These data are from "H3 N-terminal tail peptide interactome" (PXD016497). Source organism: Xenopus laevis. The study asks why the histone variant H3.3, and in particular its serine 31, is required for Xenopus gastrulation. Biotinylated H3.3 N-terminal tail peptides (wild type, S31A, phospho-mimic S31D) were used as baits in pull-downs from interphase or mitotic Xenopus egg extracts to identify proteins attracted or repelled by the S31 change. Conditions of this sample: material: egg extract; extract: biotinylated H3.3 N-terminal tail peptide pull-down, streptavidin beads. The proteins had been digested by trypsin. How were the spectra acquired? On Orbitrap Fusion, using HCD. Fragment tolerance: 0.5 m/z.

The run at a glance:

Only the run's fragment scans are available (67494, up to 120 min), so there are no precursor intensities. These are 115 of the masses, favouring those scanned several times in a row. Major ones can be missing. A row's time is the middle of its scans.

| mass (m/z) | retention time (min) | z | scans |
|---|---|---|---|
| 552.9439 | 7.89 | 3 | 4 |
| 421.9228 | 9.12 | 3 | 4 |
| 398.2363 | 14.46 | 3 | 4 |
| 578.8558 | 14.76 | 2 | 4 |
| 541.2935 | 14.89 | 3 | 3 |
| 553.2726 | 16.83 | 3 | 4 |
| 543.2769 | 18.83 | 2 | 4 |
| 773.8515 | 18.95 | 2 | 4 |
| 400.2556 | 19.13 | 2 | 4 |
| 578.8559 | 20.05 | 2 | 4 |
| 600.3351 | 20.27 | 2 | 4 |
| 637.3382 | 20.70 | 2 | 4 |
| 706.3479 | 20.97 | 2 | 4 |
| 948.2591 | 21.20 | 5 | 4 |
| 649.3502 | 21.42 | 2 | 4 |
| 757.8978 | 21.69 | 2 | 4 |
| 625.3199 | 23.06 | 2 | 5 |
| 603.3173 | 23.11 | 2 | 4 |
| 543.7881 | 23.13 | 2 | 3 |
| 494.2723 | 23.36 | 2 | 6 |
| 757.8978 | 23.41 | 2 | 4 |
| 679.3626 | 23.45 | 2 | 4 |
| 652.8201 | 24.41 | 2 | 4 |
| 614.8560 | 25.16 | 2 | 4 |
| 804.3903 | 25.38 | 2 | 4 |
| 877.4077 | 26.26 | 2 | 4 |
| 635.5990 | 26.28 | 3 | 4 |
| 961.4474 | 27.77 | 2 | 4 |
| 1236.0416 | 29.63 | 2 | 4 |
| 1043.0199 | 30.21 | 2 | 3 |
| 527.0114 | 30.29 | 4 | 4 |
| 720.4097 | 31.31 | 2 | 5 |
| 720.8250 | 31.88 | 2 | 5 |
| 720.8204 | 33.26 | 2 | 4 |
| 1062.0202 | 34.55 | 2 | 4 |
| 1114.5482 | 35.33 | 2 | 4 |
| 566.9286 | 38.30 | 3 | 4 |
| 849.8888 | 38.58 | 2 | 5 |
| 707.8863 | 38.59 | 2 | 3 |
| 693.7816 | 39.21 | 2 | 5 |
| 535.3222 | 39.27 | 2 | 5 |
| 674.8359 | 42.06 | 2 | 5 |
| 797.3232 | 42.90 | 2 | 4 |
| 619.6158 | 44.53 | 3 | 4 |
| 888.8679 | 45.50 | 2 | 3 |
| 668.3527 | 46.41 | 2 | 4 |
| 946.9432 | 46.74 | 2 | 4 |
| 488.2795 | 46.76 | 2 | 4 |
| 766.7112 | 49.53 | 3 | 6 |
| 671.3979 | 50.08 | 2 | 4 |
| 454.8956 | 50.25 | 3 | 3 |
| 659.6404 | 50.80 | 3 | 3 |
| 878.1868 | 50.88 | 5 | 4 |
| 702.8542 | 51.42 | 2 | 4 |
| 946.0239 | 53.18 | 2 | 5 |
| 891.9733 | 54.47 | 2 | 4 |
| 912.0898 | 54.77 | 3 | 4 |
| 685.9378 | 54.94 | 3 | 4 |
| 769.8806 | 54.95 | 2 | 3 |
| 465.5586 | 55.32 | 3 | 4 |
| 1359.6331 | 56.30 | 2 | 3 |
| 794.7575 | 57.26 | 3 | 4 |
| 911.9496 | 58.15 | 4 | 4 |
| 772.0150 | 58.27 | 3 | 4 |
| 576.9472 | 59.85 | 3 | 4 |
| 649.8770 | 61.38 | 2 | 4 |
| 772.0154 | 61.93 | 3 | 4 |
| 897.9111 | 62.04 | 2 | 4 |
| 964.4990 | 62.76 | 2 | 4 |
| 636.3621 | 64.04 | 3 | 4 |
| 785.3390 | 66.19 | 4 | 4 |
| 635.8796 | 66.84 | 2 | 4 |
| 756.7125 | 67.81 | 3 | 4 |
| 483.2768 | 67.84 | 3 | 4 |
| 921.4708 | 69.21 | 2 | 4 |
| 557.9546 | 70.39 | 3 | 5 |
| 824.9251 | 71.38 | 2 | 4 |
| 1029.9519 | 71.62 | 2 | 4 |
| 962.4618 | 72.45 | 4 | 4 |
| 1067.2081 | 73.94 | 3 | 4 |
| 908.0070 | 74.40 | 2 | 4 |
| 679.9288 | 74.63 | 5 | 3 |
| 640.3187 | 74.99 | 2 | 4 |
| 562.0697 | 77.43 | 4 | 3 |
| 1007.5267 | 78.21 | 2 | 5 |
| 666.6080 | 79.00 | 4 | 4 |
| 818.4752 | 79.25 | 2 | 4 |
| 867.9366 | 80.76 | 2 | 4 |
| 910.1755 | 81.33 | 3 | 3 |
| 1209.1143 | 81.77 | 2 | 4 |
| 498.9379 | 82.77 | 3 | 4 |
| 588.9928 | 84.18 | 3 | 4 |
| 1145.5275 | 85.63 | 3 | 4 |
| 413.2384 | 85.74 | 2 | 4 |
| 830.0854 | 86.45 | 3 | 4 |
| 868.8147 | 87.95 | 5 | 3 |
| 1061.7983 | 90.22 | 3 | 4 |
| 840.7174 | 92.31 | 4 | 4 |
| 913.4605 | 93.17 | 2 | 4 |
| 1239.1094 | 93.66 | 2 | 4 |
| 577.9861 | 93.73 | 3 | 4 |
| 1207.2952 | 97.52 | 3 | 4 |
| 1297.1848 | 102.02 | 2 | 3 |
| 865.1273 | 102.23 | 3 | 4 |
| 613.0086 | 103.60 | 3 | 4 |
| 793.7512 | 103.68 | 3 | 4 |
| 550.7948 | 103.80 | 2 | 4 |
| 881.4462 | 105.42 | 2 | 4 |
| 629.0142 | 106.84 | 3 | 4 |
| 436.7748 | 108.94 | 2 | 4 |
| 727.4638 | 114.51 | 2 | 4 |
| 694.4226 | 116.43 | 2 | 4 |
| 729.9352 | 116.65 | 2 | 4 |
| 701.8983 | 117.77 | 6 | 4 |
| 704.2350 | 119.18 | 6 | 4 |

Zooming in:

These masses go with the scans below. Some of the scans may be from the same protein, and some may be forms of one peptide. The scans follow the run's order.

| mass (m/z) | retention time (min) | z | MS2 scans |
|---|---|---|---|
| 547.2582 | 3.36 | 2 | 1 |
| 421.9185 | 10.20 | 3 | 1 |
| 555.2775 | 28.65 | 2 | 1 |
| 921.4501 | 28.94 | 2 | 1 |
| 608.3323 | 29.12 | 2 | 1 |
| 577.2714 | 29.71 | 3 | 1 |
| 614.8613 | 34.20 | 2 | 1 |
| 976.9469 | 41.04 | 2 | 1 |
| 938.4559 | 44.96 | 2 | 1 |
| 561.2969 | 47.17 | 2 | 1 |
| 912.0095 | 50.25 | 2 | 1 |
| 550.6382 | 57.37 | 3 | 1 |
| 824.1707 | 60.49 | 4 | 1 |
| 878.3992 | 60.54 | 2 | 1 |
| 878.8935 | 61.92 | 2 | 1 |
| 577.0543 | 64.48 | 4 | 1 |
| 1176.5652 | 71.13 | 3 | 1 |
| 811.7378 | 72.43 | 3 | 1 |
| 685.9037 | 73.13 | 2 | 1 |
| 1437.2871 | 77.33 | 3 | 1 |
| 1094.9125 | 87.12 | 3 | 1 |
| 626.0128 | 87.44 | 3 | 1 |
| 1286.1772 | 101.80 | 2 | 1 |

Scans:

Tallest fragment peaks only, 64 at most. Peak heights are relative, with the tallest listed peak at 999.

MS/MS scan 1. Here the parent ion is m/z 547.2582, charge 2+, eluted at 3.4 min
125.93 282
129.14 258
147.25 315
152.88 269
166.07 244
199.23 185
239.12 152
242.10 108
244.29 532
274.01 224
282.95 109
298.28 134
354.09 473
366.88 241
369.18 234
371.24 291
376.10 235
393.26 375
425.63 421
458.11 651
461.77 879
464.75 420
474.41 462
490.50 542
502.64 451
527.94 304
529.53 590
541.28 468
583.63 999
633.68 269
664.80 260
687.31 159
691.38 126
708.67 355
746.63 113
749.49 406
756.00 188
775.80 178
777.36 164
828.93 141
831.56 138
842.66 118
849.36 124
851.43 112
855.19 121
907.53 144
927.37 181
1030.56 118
Assigned peaks: -
Shortlist: no reliable match

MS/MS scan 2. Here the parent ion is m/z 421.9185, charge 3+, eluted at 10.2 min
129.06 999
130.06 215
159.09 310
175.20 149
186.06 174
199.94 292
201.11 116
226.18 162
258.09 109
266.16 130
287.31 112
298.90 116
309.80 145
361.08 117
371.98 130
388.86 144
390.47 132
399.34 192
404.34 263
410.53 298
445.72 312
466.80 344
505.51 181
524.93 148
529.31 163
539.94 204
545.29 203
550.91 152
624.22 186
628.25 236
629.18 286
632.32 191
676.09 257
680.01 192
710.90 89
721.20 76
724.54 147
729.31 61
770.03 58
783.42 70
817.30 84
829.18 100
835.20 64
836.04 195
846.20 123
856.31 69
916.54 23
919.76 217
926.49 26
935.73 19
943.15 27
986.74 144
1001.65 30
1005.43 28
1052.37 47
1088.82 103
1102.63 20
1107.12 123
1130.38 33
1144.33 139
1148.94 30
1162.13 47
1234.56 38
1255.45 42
Assigned peaks: -
Shortlist: no peptide assigned

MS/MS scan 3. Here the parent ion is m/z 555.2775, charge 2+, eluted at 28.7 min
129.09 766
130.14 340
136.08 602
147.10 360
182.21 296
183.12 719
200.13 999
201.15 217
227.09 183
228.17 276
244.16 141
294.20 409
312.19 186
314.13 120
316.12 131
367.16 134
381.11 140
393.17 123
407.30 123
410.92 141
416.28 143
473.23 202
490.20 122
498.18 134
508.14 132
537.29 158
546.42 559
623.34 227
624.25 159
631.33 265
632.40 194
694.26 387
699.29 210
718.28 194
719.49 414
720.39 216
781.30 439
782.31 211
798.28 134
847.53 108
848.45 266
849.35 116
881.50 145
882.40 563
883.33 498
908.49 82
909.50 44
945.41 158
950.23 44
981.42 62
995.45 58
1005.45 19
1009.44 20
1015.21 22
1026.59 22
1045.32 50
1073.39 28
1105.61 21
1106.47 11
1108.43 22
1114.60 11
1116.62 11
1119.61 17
Assigned peaks: 147.10 = y1 | 294.20 = y2 | 393.17 = y3 | 508.14 = y4 | 623.34 = y5 | 694.26 = y6 | 781.30 = y7 | 882.40 = y8 | 981.42 = y9 | 228.17 = b2 | 416.28 = b4 | 129.09 = y1-H2O | 490.20 = y4-H2O | 312.19 = b3-NH3 | 699.29 = b7-H2O | 798.28 = b8-H2O | 945.41 = b9-H2O | 200.13 = a2 | 546.42 = parent-H2O++ | 782.31 = y7 M+1
Shortlist:
* QVTSADDVFK [confident, 99%]
Protein: a variant or close relative of Kinesin-like protein KIF2C (kif2c, Q91636)

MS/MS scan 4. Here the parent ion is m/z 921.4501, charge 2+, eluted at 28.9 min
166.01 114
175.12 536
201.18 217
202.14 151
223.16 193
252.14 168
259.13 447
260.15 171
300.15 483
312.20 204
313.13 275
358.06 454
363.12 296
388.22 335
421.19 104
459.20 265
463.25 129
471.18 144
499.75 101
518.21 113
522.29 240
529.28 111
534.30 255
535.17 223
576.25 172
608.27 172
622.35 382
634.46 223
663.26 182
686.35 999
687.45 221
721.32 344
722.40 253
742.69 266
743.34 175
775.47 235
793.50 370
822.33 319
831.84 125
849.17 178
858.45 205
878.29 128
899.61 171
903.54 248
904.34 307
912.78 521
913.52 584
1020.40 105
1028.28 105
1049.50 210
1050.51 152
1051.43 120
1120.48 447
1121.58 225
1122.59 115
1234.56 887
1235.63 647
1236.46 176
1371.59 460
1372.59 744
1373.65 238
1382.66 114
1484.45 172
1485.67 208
Assigned peaks: 175.12 = y1 | 421.19 = y3 | 535.17 = y4 | 721.32 = y6 | 822.33 = y7 | 1049.50 = y9 | 1120.48 = y10 | 1234.56 = y11 | 1371.59 = y12 | 686.35 = y12++ | 743.34 = y13++ | 259.13 = b3 | 358.06 = b4 | 471.18 = b5 | 608.27 = b6 | 793.50 = b8 | 1020.40 = b10 | 1121.58 = b11 | 518.21 = y4-NH3 | 775.47 = b8-H2O | 912.78 = parent-H2O++ | 1050.51 = y9 M+1 | 1122.59 = b11 M+1 | 1235.63 = y11 M+1
Shortlist:
* SNGVIHNANITSVNMDR [confident, 99%]
Protein: Kinesin-like protein KIF2C (kif2c, Q91636)

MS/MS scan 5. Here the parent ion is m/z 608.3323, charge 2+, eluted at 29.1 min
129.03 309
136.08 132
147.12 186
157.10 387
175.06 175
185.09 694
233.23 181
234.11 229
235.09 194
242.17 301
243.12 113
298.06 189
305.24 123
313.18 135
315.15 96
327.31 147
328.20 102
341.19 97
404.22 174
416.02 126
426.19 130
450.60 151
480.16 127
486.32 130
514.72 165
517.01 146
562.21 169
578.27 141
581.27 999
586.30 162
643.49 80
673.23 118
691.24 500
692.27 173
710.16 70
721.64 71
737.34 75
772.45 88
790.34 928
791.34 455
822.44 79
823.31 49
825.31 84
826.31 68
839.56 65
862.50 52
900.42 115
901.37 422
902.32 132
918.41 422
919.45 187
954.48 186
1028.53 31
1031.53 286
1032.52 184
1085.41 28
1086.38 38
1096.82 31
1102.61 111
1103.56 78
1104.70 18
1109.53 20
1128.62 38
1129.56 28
Assigned peaks: 147.12 = y1 | 234.11 = y2 | 305.24 = y3 | 562.21 = y5 | 691.24 = y6 | 790.34 = y7 | 918.41 = y8 | 1031.53 = y9 | 1102.61 = y10 | 185.09 = b2 | 298.06 = b3 | 426.19 = b4 | 129.03 = y1-H2O | 673.23 = y6-H2O | 900.42 = y8-H2O | 901.37 = y8-NH3 | 1085.41 = y10-NH3 | 157.10 = a2 | 954.48 = a9 | 692.27 = y6 M+1 | 791.34 = y7 M+1 | 902.32 = y8-NH3 M+1 | 919.45 = y8 M+1 | 1032.52 = y9 M+1 | 1103.56 = y10 M+1
Shortlist:
* LALQVEEQASK [confident, 99%]
Protein: Kinesin-like protein KIF2C (kif2c, Q91636)

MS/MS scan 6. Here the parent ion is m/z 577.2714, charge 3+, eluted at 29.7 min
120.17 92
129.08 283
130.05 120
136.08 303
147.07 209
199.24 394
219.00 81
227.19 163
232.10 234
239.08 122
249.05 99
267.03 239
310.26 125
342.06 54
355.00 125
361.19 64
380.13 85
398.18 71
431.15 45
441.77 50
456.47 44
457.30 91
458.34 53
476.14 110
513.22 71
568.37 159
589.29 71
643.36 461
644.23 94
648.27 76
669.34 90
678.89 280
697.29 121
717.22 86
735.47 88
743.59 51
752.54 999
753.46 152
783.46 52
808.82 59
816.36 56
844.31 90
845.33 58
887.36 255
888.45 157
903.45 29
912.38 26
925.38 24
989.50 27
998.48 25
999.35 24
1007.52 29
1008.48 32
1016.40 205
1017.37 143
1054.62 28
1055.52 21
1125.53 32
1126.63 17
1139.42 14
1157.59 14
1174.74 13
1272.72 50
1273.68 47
Assigned peaks: -
Shortlist: not identified

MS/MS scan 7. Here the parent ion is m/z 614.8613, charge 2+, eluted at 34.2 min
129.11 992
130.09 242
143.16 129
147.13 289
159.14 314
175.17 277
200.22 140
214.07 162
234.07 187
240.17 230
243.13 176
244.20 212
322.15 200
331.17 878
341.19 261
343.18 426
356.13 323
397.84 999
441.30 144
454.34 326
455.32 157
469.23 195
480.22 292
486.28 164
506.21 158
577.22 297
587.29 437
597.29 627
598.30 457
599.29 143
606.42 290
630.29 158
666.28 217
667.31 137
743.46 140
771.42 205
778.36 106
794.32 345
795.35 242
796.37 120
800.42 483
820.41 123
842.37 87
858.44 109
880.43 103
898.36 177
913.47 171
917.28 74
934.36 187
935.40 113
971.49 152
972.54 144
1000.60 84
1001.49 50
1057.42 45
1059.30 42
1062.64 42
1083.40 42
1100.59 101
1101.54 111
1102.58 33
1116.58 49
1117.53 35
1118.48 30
Assigned peaks: 147.13 = y1 | 234.07 = y2 | 331.17 = y3 | 630.29 = y6 | 743.46 = y7 | 858.44 = y8 | 971.49 = y9 | 1100.59 = y10 | 486.28 = b4 | 898.36 = b8 | 129.11 = y1-H2O | 1083.40 = y10-NH3 | 240.17 = b2-H2O | 469.23 = b4-NH3 | 880.43 = b8-H2O | 343.18 = a3
Shortlist:
* KEIDIISVPSK [confident, 99%]
Protein: Kinesin-like protein KIF2C (kif2c, Q91636)

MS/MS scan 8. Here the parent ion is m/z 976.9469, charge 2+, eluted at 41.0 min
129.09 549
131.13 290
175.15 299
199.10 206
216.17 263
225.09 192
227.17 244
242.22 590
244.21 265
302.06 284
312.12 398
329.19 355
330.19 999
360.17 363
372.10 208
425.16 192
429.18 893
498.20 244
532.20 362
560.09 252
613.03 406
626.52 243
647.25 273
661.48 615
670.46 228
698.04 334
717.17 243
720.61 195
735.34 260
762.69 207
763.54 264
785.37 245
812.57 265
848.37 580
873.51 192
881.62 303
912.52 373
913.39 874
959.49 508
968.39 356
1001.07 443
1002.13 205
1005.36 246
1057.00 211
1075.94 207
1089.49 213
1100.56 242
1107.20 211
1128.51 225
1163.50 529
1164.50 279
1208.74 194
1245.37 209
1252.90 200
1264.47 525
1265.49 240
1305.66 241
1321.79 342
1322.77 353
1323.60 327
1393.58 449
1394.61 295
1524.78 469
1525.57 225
Assigned peaks: 175.15 = y1 | 360.17 = y3 | 532.20 = y5 | 647.25 = y6 | 1005.36 = y9 | 1163.50 = y11 | 1264.47 = y12 | 1393.58 = y13 | 1524.78 = y14 | 812.57 = y15++ | 912.52 = y17++ | 330.19 = b3 | 429.18 = b4 | 1089.49 = y10-NH3 | 199.10 = b2-H2O | 312.12 = b3-H2O | 302.06 = a3 | 968.39 = parent-H2O++ | 1164.50 = y11 M+1 | 1265.49 = y12 M+1 | 1394.61 = y13 M+1
Shortlist:
* [Acetyl]-SSLVMETGTTEKDGDNAR [confident, 99%]
Protein: Uridine-cytidine kinase (uckl1.L, A0A8J1KLM3)

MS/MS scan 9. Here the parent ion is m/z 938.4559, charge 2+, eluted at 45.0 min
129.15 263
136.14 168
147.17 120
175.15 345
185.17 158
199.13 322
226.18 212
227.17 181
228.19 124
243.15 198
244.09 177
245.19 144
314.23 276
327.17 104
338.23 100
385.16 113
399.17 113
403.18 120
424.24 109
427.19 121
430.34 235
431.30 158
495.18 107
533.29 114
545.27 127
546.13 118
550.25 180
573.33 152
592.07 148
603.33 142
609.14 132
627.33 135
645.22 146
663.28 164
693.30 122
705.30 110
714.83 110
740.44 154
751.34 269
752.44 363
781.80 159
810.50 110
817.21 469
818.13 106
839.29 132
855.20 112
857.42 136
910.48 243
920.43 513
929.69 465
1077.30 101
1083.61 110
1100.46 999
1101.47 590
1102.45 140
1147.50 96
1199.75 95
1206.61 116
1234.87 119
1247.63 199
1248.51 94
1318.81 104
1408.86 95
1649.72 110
Assigned peaks: 147.17 = y1 | 603.33 = y6 | 1100.46 = y11 | 1247.63 = y12 | 1649.72 = y16 | 385.16 = b4 | 129.15 = y1-H2O | 1083.61 = y11-NH3 | 199.13 = a2 | 929.69 = parent-H2O++ | 1101.47 = y11 M+1 | 1248.51 = y12 M+1
Shortlist:
* IIGTDEFPSNAQGDNAVK [probable, 90%]
Protein: Alpha- and gamma-adaptin-binding protein p34 (aagab.S, A0A8J0PVQ4)

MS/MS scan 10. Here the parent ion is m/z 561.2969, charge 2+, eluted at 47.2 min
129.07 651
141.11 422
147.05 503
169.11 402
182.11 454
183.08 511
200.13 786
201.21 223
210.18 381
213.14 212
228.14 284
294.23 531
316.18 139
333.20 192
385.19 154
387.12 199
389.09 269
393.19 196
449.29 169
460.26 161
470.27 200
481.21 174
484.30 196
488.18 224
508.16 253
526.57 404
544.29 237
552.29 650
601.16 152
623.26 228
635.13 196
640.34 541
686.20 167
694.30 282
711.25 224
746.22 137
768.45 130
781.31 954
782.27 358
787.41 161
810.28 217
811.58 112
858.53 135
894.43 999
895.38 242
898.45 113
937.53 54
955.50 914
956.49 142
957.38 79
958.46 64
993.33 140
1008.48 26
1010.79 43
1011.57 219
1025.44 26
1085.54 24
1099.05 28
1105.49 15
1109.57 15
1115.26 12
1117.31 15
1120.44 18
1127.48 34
Assigned peaks: 147.05 = y1 | 294.23 = y2 | 393.19 = y3 | 508.16 = y4 | 623.26 = y5 | 694.30 = y6 | 781.31 = y7 | 894.43 = y8 | 228.14 = b2 | 129.07 = y1-H2O | 210.18 = b2-H2O | 481.21 = b5-H2O | 711.25 = b7-H2O | 810.28 = b8-H2O | 200.13 = a2 | 552.29 = parent-H2O++ | 782.27 = y7 M+1 | 895.38 = y8 M+1
Shortlist:
* QVISADDVFK [confident, 99%]
Protein: Kinesin-like protein KIF2C (kif2c, Q91636)

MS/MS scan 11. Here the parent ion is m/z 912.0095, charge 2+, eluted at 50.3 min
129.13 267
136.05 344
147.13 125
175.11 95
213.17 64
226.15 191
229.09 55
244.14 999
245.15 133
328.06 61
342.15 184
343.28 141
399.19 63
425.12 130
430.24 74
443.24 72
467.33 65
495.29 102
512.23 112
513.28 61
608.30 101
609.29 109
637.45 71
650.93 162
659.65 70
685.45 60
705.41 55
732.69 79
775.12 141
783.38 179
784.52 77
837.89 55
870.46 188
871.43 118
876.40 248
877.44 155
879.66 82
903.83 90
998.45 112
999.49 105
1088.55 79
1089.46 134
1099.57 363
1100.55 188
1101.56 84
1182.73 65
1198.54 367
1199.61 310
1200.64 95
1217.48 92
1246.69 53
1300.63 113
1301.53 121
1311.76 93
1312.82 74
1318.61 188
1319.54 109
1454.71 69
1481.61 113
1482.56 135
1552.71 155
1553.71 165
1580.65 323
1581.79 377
Assigned peaks: 175.11 = y1 | 430.24 = y4 | 783.38 = y7 | 870.46 = y8 | 998.45 = y9 | 1099.57 = y10 | 1198.54 = y11 | 1311.76 = y12 | 512.23 = b5 | 342.15 = y3-NH3 | 495.29 = b5-NH3 | 608.30 = b6-NH3 | 903.83 = parent-NH3++ | 784.52 = y7 M+1 | 871.43 = y8 M+1 | 1100.55 = y10 M+1 | 1199.61 = y11 M+1 | 1312.82 = y12 M+1
Shortlist:
* IAVNNIVTQSPQQAAIR [confident, 99%]
Protein: Trafficking protein particle complex 8 (trappc8.L, A0A974CNS8)

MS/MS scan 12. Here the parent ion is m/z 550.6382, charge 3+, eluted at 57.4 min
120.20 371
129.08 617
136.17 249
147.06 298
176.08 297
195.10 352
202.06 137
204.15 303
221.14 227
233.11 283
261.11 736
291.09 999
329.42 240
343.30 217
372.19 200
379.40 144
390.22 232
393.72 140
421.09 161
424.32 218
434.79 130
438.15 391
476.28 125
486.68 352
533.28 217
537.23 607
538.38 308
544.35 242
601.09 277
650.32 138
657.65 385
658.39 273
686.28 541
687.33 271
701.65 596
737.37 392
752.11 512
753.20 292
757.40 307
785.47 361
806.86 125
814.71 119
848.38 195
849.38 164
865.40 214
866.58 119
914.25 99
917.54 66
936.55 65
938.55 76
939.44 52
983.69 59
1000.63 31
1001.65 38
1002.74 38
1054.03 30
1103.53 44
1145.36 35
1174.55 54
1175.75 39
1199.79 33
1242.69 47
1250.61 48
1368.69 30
Assigned peaks: 147.06 = y1 | 204.15 = y2 | 261.11 = y3 | 390.22 = y4 | 537.23 = y5 | 650.32 = y6 | 737.37 = y7 | 865.40 = y8 | 1174.55 = y11 | 701.65 = y13++ | 752.11 = y14++ | 476.28 = b4 | 686.28 = b6 | 785.47 = b7 | 393.72 = b7++ | 1000.63 = b9 | 129.08 = y1-H2O | 372.19 = y4-H2O | 848.38 = y8-NH3 | 424.32 = y8-H2O++ | 1242.69 = b11-H2O | 221.14 = a2 | 658.39 = a6 | 120.20 = immonium F | 687.33 = b6 M+1 | 866.58 = y8 M+1 | 1175.75 = y11 M+1
Shortlist:
* FTARPLVQSIFEGGK [confident, 99%]
Protein: Kinesin-like protein KIF2C (kif2c, Q91636)

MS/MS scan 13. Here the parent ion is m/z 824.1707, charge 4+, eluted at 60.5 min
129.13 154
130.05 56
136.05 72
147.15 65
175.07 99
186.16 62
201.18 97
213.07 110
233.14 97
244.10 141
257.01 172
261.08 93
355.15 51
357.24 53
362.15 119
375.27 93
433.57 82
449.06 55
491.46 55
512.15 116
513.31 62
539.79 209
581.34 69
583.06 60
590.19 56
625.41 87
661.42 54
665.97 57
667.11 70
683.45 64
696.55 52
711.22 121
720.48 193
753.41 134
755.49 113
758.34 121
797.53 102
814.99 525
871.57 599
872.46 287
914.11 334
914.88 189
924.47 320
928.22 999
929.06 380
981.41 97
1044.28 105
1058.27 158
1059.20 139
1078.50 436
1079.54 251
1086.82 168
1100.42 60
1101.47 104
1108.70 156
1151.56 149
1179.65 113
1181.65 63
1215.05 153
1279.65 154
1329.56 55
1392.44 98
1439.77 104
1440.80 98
Assigned peaks: 175.07 = y1 | 375.27 = y3 | 512.15 = y4 | 625.41 = y5 | 753.41 = y6 | 981.41 = y8 | 1078.50 = y9 | 539.79 = y9++ | 1179.65 = y10 | 590.19 = y10++ | 1439.77 = y12 | 720.48 = y12++ | 1100.42 = b9 | 758.34 = b12++ | 814.99 = b13++ | 871.57 = b14++ | 928.22 = b15++ | 1058.27 = b17++ | 1108.70 = b18++ | 1215.05 = b20++ | 357.24 = y3-H2O | 129.13 = a1 | 355.15 = a3 | 136.05 = immonium Y | 1079.54 = y9 M+1 | 1440.80 = y12 M+1
Shortlist:
* RPEIPNEYTREENLIPYTPDIQIHAER [confident, 99%]
Protein: ER membrane protein complex subunit 1 (emc1.S, A0A8J0TDX4)

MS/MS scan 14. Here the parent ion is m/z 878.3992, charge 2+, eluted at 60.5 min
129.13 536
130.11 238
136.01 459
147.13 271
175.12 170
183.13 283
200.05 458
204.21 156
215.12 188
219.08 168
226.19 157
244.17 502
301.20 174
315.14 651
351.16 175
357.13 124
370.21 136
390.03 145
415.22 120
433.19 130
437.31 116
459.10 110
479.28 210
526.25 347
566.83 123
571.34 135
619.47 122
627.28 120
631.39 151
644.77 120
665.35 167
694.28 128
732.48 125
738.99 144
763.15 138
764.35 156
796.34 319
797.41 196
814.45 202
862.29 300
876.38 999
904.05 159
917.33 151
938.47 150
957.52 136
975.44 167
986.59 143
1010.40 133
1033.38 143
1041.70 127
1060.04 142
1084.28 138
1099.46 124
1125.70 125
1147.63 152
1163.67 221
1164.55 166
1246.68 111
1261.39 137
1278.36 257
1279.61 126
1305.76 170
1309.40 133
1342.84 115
Assigned peaks: 147.13 = y1 | 204.21 = y2 | 351.16 = y3 | 479.28 = y4 | 665.35 = y5 | 876.38 = y7 | 975.44 = y8 | 1163.67 = y10 | 200.05 = b2 | 315.14 = b3 | 694.28 = b6 | 129.13 = y1-H2O | 957.52 = y8-H2O | 183.13 = b2-NH3 | 764.35 = b7-NH3 | 862.29 = b8-H2O | 136.01 = immonium Y | 1164.55 = y10 M+1
Shortlist:
* AQDYDTSVPNWQFGK [confident, 99%]
Protein: a variant or close relative of Kinesin-like protein KIF2C (kif2c, Q91636)

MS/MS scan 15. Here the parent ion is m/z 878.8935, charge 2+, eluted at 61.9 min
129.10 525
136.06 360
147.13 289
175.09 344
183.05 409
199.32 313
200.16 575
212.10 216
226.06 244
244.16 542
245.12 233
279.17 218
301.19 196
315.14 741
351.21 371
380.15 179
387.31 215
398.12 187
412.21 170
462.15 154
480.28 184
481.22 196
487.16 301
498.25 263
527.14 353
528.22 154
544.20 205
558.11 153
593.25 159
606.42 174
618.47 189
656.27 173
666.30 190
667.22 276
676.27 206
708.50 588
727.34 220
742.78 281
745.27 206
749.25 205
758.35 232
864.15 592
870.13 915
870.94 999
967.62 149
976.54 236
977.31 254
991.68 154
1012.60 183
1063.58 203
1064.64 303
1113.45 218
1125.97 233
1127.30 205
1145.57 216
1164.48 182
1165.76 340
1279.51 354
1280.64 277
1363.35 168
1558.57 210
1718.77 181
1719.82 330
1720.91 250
Assigned peaks: 147.13 = y1 | 351.21 = y3 | 480.28 = y4 | 666.30 = y5 | 976.54 = y8 | 1063.58 = y9 | 1164.48 = y10 | 1279.51 = y11 | 200.16 = b2 | 315.14 = b3 | 593.25 = b5 | 977.31 = b9 | 129.10 = y1-H2O | 462.15 = y4-H2O | 183.05 = b2-NH3 | 676.27 = b6-H2O | 870.13 = parent-H2O++ | 136.06 = immonium Y | 1280.64 = y11 M+1
Shortlist:
* AQDYDTSVPNWEFGK [confident, 99%]
Protein: Kinesin-like protein KIF2C (kif2c, Q91636)

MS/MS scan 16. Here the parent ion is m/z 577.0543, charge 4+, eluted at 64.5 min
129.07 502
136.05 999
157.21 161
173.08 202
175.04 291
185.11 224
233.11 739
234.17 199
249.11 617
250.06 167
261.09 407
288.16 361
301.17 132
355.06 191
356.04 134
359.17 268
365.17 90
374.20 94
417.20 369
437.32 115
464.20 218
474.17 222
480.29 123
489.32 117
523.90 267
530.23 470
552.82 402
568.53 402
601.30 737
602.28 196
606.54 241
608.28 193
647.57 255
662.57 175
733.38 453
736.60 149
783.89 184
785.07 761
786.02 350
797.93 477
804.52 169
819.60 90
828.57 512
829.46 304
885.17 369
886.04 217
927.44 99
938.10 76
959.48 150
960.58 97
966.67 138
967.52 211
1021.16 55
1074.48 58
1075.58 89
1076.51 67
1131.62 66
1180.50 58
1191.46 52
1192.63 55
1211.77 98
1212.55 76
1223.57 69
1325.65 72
Assigned peaks: 175.04 = y1 | 288.16 = y2 | 359.17 = y3 | 474.17 = y4 | 959.48 = y9 | 480.29 = y9++ | 1074.48 = y10 | 1211.77 = y11 | 606.54 = y11++ | 736.60 = y13++ | 785.07 = y14++ | 523.90 = y14+++ | 828.57 = y15++ | 552.82 = y15+++ | 885.17 = y16++ | 966.67 = y17++ | 374.20 = b3 | 819.60 = y15-H2O++ | 249.11 = a2 | 136.05 = immonium Y | 960.58 = y9 M+1
Shortlist:
* LYPYLSPFLHDSGKNVDALR [confident, 99%]
Protein: Nuclear factor 7, ovary (Q91431)

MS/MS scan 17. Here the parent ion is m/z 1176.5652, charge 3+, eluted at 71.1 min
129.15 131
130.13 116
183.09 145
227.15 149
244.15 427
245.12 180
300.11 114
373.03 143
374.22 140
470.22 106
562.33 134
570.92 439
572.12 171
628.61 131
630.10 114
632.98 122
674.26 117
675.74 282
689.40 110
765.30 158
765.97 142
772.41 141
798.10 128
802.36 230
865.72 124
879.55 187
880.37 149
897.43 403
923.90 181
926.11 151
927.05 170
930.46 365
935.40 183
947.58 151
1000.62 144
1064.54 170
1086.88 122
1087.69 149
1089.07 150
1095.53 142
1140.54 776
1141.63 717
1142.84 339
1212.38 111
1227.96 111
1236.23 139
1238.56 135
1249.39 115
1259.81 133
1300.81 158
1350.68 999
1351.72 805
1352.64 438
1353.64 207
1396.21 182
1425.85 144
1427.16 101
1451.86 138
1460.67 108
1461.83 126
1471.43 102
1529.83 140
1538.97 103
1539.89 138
Assigned peaks: 674.26 = y6 | 802.36 = y7 | 930.46 = y8 | 1140.54 = y10 | 570.92 = y10++ | 1350.68 = y12 | 1451.86 = y13 | 1064.54 = y19++ | 897.43 = b8 | 765.30 = b13++ | 1351.72 = y12 M+1
Shortlist:
* MTAIHETLPYENEMEAESTPLPIQQNSVQAR [probable, 90%]
Protein: Kinesin-like protein KIF2C (kif2c, Q91636)

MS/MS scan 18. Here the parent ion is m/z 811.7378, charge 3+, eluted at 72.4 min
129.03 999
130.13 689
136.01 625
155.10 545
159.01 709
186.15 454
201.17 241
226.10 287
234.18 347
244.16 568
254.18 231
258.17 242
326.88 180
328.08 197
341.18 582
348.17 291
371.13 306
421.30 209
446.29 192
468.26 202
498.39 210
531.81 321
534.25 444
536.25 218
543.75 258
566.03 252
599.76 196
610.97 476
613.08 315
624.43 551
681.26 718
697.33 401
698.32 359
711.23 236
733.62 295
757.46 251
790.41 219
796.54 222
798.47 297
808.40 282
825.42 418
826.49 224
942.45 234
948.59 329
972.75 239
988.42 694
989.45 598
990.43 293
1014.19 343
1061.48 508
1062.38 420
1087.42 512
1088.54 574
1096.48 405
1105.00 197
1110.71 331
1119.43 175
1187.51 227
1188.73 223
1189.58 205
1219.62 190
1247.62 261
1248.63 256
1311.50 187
Assigned peaks: 234.18 = y2 | 348.17 = y3 | 534.25 = y4 | 697.33 = y5 | 825.42 = y6 | 988.42 = y7 | 1087.42 = y8 | 155.10 = b2 | 254.18 = b3 | 1061.48 = b10 | 1247.62 = b11 | 624.43 = b11++ | 129.03 = y1-H2O | 226.10 = a3 | 790.41 = a8 | 808.40 = y12++ or y6-NH3 | 136.01 = immonium Y | 159.01 = immonium W | 826.49 = y6 M+1 | 1062.38 = b10 M+1 | 1248.63 = b11 M+1
Shortlist:
* GPVQIVHSENWVVYQYWNSK [confident, 99%]
Protein: ER membrane protein complex subunit 1 (emc1.S, A0A8J0TDX4)

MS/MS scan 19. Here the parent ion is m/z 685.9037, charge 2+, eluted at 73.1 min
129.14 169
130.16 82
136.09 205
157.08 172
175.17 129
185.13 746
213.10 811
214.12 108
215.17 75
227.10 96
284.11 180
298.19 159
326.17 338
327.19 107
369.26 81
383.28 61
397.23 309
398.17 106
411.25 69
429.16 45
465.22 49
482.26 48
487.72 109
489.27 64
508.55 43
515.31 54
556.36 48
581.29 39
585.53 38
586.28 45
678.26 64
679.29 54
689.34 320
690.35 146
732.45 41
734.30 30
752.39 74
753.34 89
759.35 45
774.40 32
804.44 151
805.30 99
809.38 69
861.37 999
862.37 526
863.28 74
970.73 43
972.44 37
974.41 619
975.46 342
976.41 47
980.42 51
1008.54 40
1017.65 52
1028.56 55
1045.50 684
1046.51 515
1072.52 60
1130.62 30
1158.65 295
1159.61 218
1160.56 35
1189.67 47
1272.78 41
Assigned peaks: 175.17 = y1 | 489.27 = y4 | 689.34 = y6 | 804.44 = y7 | 861.37 = y8 | 974.41 = y9 | 487.72 = y9++ | 1045.50 = y10 | 1158.65 = y11 | 213.10 = b2 | 326.17 = b3 | 397.23 = b4 | 157.08 = y1-H2O | 1028.56 = y10-NH3 | 752.39 = b8-NH3 | 185.13 = a2 | 298.19 = a3 | 369.26 = a4 | 482.26 = a5 | 398.17 = b4 M+1 | 690.35 = y6 M+1 | 805.30 = y7 M+1 | 862.37 = y8 M+1 | 975.46 = y9 M+1 | 1046.51 = y10 M+1 | 1159.61 = y11 M+1
Shortlist:
* VLIALGDSINSLR [confident, 99%]
Protein: Kinesin-like protein KIF2C (kif2c, Q91636)

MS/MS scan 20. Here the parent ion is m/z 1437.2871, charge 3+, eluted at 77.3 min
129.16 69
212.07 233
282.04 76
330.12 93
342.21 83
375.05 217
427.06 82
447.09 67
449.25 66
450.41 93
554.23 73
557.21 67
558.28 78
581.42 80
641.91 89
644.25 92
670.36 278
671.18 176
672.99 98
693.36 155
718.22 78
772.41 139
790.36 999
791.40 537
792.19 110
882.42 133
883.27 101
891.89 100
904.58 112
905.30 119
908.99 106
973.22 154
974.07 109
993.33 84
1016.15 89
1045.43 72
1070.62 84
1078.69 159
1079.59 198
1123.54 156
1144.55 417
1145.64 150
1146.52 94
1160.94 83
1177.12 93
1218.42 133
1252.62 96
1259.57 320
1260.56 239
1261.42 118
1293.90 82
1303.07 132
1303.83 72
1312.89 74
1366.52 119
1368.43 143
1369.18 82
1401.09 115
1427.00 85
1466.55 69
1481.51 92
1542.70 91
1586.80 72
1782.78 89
Assigned peaks: 449.25 = y4 | 693.36 = y6 | 790.36 = y7 | 1782.78 = y16 | 891.89 = y16++ | 1160.94 = y20++ | 1427.00 = y25++ | 670.36 = b6 | 882.42 = b8 | 1045.43 = b9 | 1144.55 = b10 | 1259.57 = b11 | 1586.80 = b14 | 908.99 = b16++ | 129.16 = y1-H2O | 330.12 = y3-H2O | 772.41 = y7-H2O | 791.40 = y7 M+1 | 1145.64 = b10 M+1 | 1260.56 = b11 M+1
Shortlist:
* HGVDFNPDYVDPTEETSSYPNYPTASDDYQN[Deamidated]PPFTNSK [possible, 45%]
* HGVDFNPDYVDPTEETSSYPNYPTASDDYQNPPFTNSK as its M+1 isotope [unlikely, 35%]
* HGVDFNPDYVDPTEETSSYPNYPTASDDYQ[Deamidated]NPPFTNSK [unlikely, 10%]
A deamidated peptide is hard to tell from a heavier isotope of the unmodified one.
Protein: Synaptogyrin (LOC108701016, A0A1L8ETQ3)

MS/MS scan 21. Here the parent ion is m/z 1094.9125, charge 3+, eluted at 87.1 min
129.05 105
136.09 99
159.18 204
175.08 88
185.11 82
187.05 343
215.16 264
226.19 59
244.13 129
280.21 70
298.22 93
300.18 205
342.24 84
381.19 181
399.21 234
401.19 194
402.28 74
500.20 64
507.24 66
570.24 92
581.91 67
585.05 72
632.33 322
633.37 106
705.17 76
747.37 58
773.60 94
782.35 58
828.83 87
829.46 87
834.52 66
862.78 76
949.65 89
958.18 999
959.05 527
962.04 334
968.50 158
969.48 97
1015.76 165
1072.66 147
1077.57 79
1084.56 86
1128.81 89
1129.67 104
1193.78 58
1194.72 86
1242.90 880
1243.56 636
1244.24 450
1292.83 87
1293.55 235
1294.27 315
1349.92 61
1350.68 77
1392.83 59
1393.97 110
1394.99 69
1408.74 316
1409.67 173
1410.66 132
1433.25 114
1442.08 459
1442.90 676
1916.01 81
Assigned peaks: 175.08 = y1 | 632.33 = y6 | 747.37 = y7 | 834.52 = y8 | 1084.56 = y10 | 1408.74 = y13 | 705.17 = y13++ | 958.18 = y18++ | 1015.76 = y19++ | 1128.81 = y21++ | 1242.90 = y23++ | 828.83 = y23+++ | 862.78 = y24+++ | 1349.92 = y25++ | 1442.08 = y27++ | 187.05 = b2 | 300.18 = b3 | 401.19 = b4 | 1350.68 = b13-H2O | 159.18 = a2 | 773.60 = y14++ or b22-H2O+++ | 1293.55 = y24++ or y12-H2O | 402.28 = b4 M+1 | 633.37 = y6 M+1 | 1409.67 = y13 M+1
Shortlist:
* SVITPSLTPMLLDPNSAHPNLHLSDGLTSVR [confident, 99%]
Protein: Nuclear factor 7, ovary (Q91431)

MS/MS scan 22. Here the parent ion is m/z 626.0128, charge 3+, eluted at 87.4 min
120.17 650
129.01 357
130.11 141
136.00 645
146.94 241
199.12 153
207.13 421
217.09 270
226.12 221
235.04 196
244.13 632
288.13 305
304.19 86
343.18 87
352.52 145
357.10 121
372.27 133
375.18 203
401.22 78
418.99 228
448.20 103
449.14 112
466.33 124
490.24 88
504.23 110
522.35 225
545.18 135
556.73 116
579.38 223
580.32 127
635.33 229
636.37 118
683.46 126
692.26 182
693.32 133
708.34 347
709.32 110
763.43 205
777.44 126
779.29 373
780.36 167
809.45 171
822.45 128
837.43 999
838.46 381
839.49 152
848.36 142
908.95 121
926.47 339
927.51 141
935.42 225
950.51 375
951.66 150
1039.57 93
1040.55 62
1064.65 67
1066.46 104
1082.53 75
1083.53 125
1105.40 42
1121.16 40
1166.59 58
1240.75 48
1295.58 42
Assigned peaks: 146.94 = y1 | 244.13 = y2 | 343.18 = y3 | 545.18 = y5 | 692.26 = y6 | 779.29 = y7 | 926.47 = y8 | 1039.57 = y9 | 136.00 = b2++ | 466.33 = b4 | 579.38 = b5 | 708.34 = b6 | 837.43 = b7 | 950.51 = b8 | 129.01 = y1-H2O | 226.12 = y2-H2O | 448.20 = b4-H2O | 449.14 = b4-NH3 | 1166.59 = b10-H2O | 809.45 = a7 | 120.17 = immonium F | 709.32 = b6 M+1 | 780.36 = y7 M+1 | 838.46 = b7 M+1 | 927.51 = y8 M+1 | 951.66 = b8 M+1 | 1040.55 = y9 M+1
Shortlist:
* IRPVIEEIFSFSDVPK [confident, 99%]
Protein: NAD(P)H oxidoreductase RTN4IP1, mitochondrial (rtn4ip1.L, A1L2M2)

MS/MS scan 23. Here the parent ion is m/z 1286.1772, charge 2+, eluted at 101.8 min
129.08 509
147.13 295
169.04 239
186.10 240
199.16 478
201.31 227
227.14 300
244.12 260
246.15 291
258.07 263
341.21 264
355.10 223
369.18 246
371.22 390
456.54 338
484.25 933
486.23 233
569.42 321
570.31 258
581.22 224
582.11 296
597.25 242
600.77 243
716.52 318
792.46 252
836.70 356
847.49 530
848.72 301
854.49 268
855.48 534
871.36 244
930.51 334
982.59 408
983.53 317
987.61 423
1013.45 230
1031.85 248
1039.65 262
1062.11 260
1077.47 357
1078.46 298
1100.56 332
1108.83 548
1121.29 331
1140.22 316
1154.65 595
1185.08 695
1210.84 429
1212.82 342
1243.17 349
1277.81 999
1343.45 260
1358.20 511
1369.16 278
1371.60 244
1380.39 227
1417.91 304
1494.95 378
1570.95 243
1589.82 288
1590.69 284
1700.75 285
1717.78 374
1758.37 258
Assigned peaks: 147.13 = y1 | 246.15 = y2 | 716.52 = y6 | 847.49 = y7 | 1077.47 = y9 | 1417.91 = y12 | 1589.82 = y14 | 1717.78 = y15 | 1108.83 = y19++ | 227.14 = b2 | 484.25 = b4 | 597.25 = b5 | 854.49 = b7 | 982.59 = b8 | 1039.65 = b9 | 1154.65 = b10 | 1494.95 = b13 | 129.08 = y1-H2O | 341.21 = y3-H2O | 1700.75 = y15-NH3 | 199.16 = a2 | 569.42 = y5-H2O or a5 | 983.53 = b8 M+1 | 1078.46 = y9 M+1 | 1590.69 = y14 M+1
Shortlist:
* LLEQLKEQGDNLLTEMENNLVK [probable, 90%]
Protein: Nuclear factor 7, ovary (Q91431)

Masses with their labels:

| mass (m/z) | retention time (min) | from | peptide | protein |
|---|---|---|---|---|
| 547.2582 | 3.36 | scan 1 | no label | - |
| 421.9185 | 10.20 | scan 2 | no label | - |
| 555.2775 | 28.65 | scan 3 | QVTSADDVFK | a variant or close relative of kif2c |
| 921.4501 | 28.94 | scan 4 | SNGVIHNANITSVNMDR | kif2c |
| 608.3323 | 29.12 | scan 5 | LALQVEEQASK | kif2c |
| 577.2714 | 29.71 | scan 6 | no label | - |
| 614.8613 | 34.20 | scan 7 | KEIDIISVPSK | kif2c |
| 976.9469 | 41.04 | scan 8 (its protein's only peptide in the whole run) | [Acetyl]-SSLVMETGTTEKDGDNAR | uckl1.L (rests on one peptide) |
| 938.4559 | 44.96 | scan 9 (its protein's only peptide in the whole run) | IIGTDEFPSNAQGDNAVK | aagab.S (rests on one peptide) |
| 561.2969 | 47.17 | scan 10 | QVISADDVFK | kif2c |
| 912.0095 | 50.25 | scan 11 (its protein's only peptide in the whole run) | IAVNNIVTQSPQQAAIR | trappc8.L (rests on one peptide) |
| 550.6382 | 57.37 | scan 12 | FTARPLVQSIFEGGK | kif2c |
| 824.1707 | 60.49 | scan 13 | RPEIPNEYTREENLIPYTPDIQIHAER | emc1.S |
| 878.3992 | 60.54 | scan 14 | AQDYDTSVPNWQFGK | a variant or close relative of kif2c |
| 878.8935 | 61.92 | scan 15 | AQDYDTSVPNWEFGK | kif2c |
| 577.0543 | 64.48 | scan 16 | LYPYLSPFLHDSGKNVDALR | Nuclear factor 7, ovary (Q91431) |
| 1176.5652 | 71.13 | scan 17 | MTAIHETLPYENEMEAESTPLPIQQNSVQAR | kif2c |
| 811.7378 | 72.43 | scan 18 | GPVQIVHSENWVVYQYWNSK | emc1.S |
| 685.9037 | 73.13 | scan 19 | VLIALGDSINSLR | kif2c |
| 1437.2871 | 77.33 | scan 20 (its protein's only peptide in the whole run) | HGVDFNPDYVDPTEETSSYPNYPTASDDYQN[Deamidated]PPFTNSK (uncertain) | Synaptogyrin (A0A1L8ETQ3) (rests on one peptide) |
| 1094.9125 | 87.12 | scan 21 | SVITPSLTPMLLDPNSAHPNLHLSDGLTSVR | Nuclear factor 7, ovary (Q91431) |
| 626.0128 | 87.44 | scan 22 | IRPVIEEIFSFSDVPK | rtn4ip1.L |
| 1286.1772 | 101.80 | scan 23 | LLEQLKEQGDNLLTEMENNLVK | Nuclear factor 7, ovary (Q91431) |

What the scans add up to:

- Scans 3, 4, 5, 7, 10, 12, 14, 15, 17 and 19: 10 peptides of Kinesin-like protein KIF2C (kif2c, Q91636) or of its close relatives.
- Scans 13 and 18: 2 peptides of ER membrane protein complex subunit 1 (emc1.S, A0A8J0TDX4). These scans cover residues 777-796 and 879-905 of its 990 residues.
- Scans 16, 21 and 23: 3 peptides of Nuclear factor 7, ovary (Q91431). These scans cover residues 329-350, 426-456 and 586-605 of its 610 residues.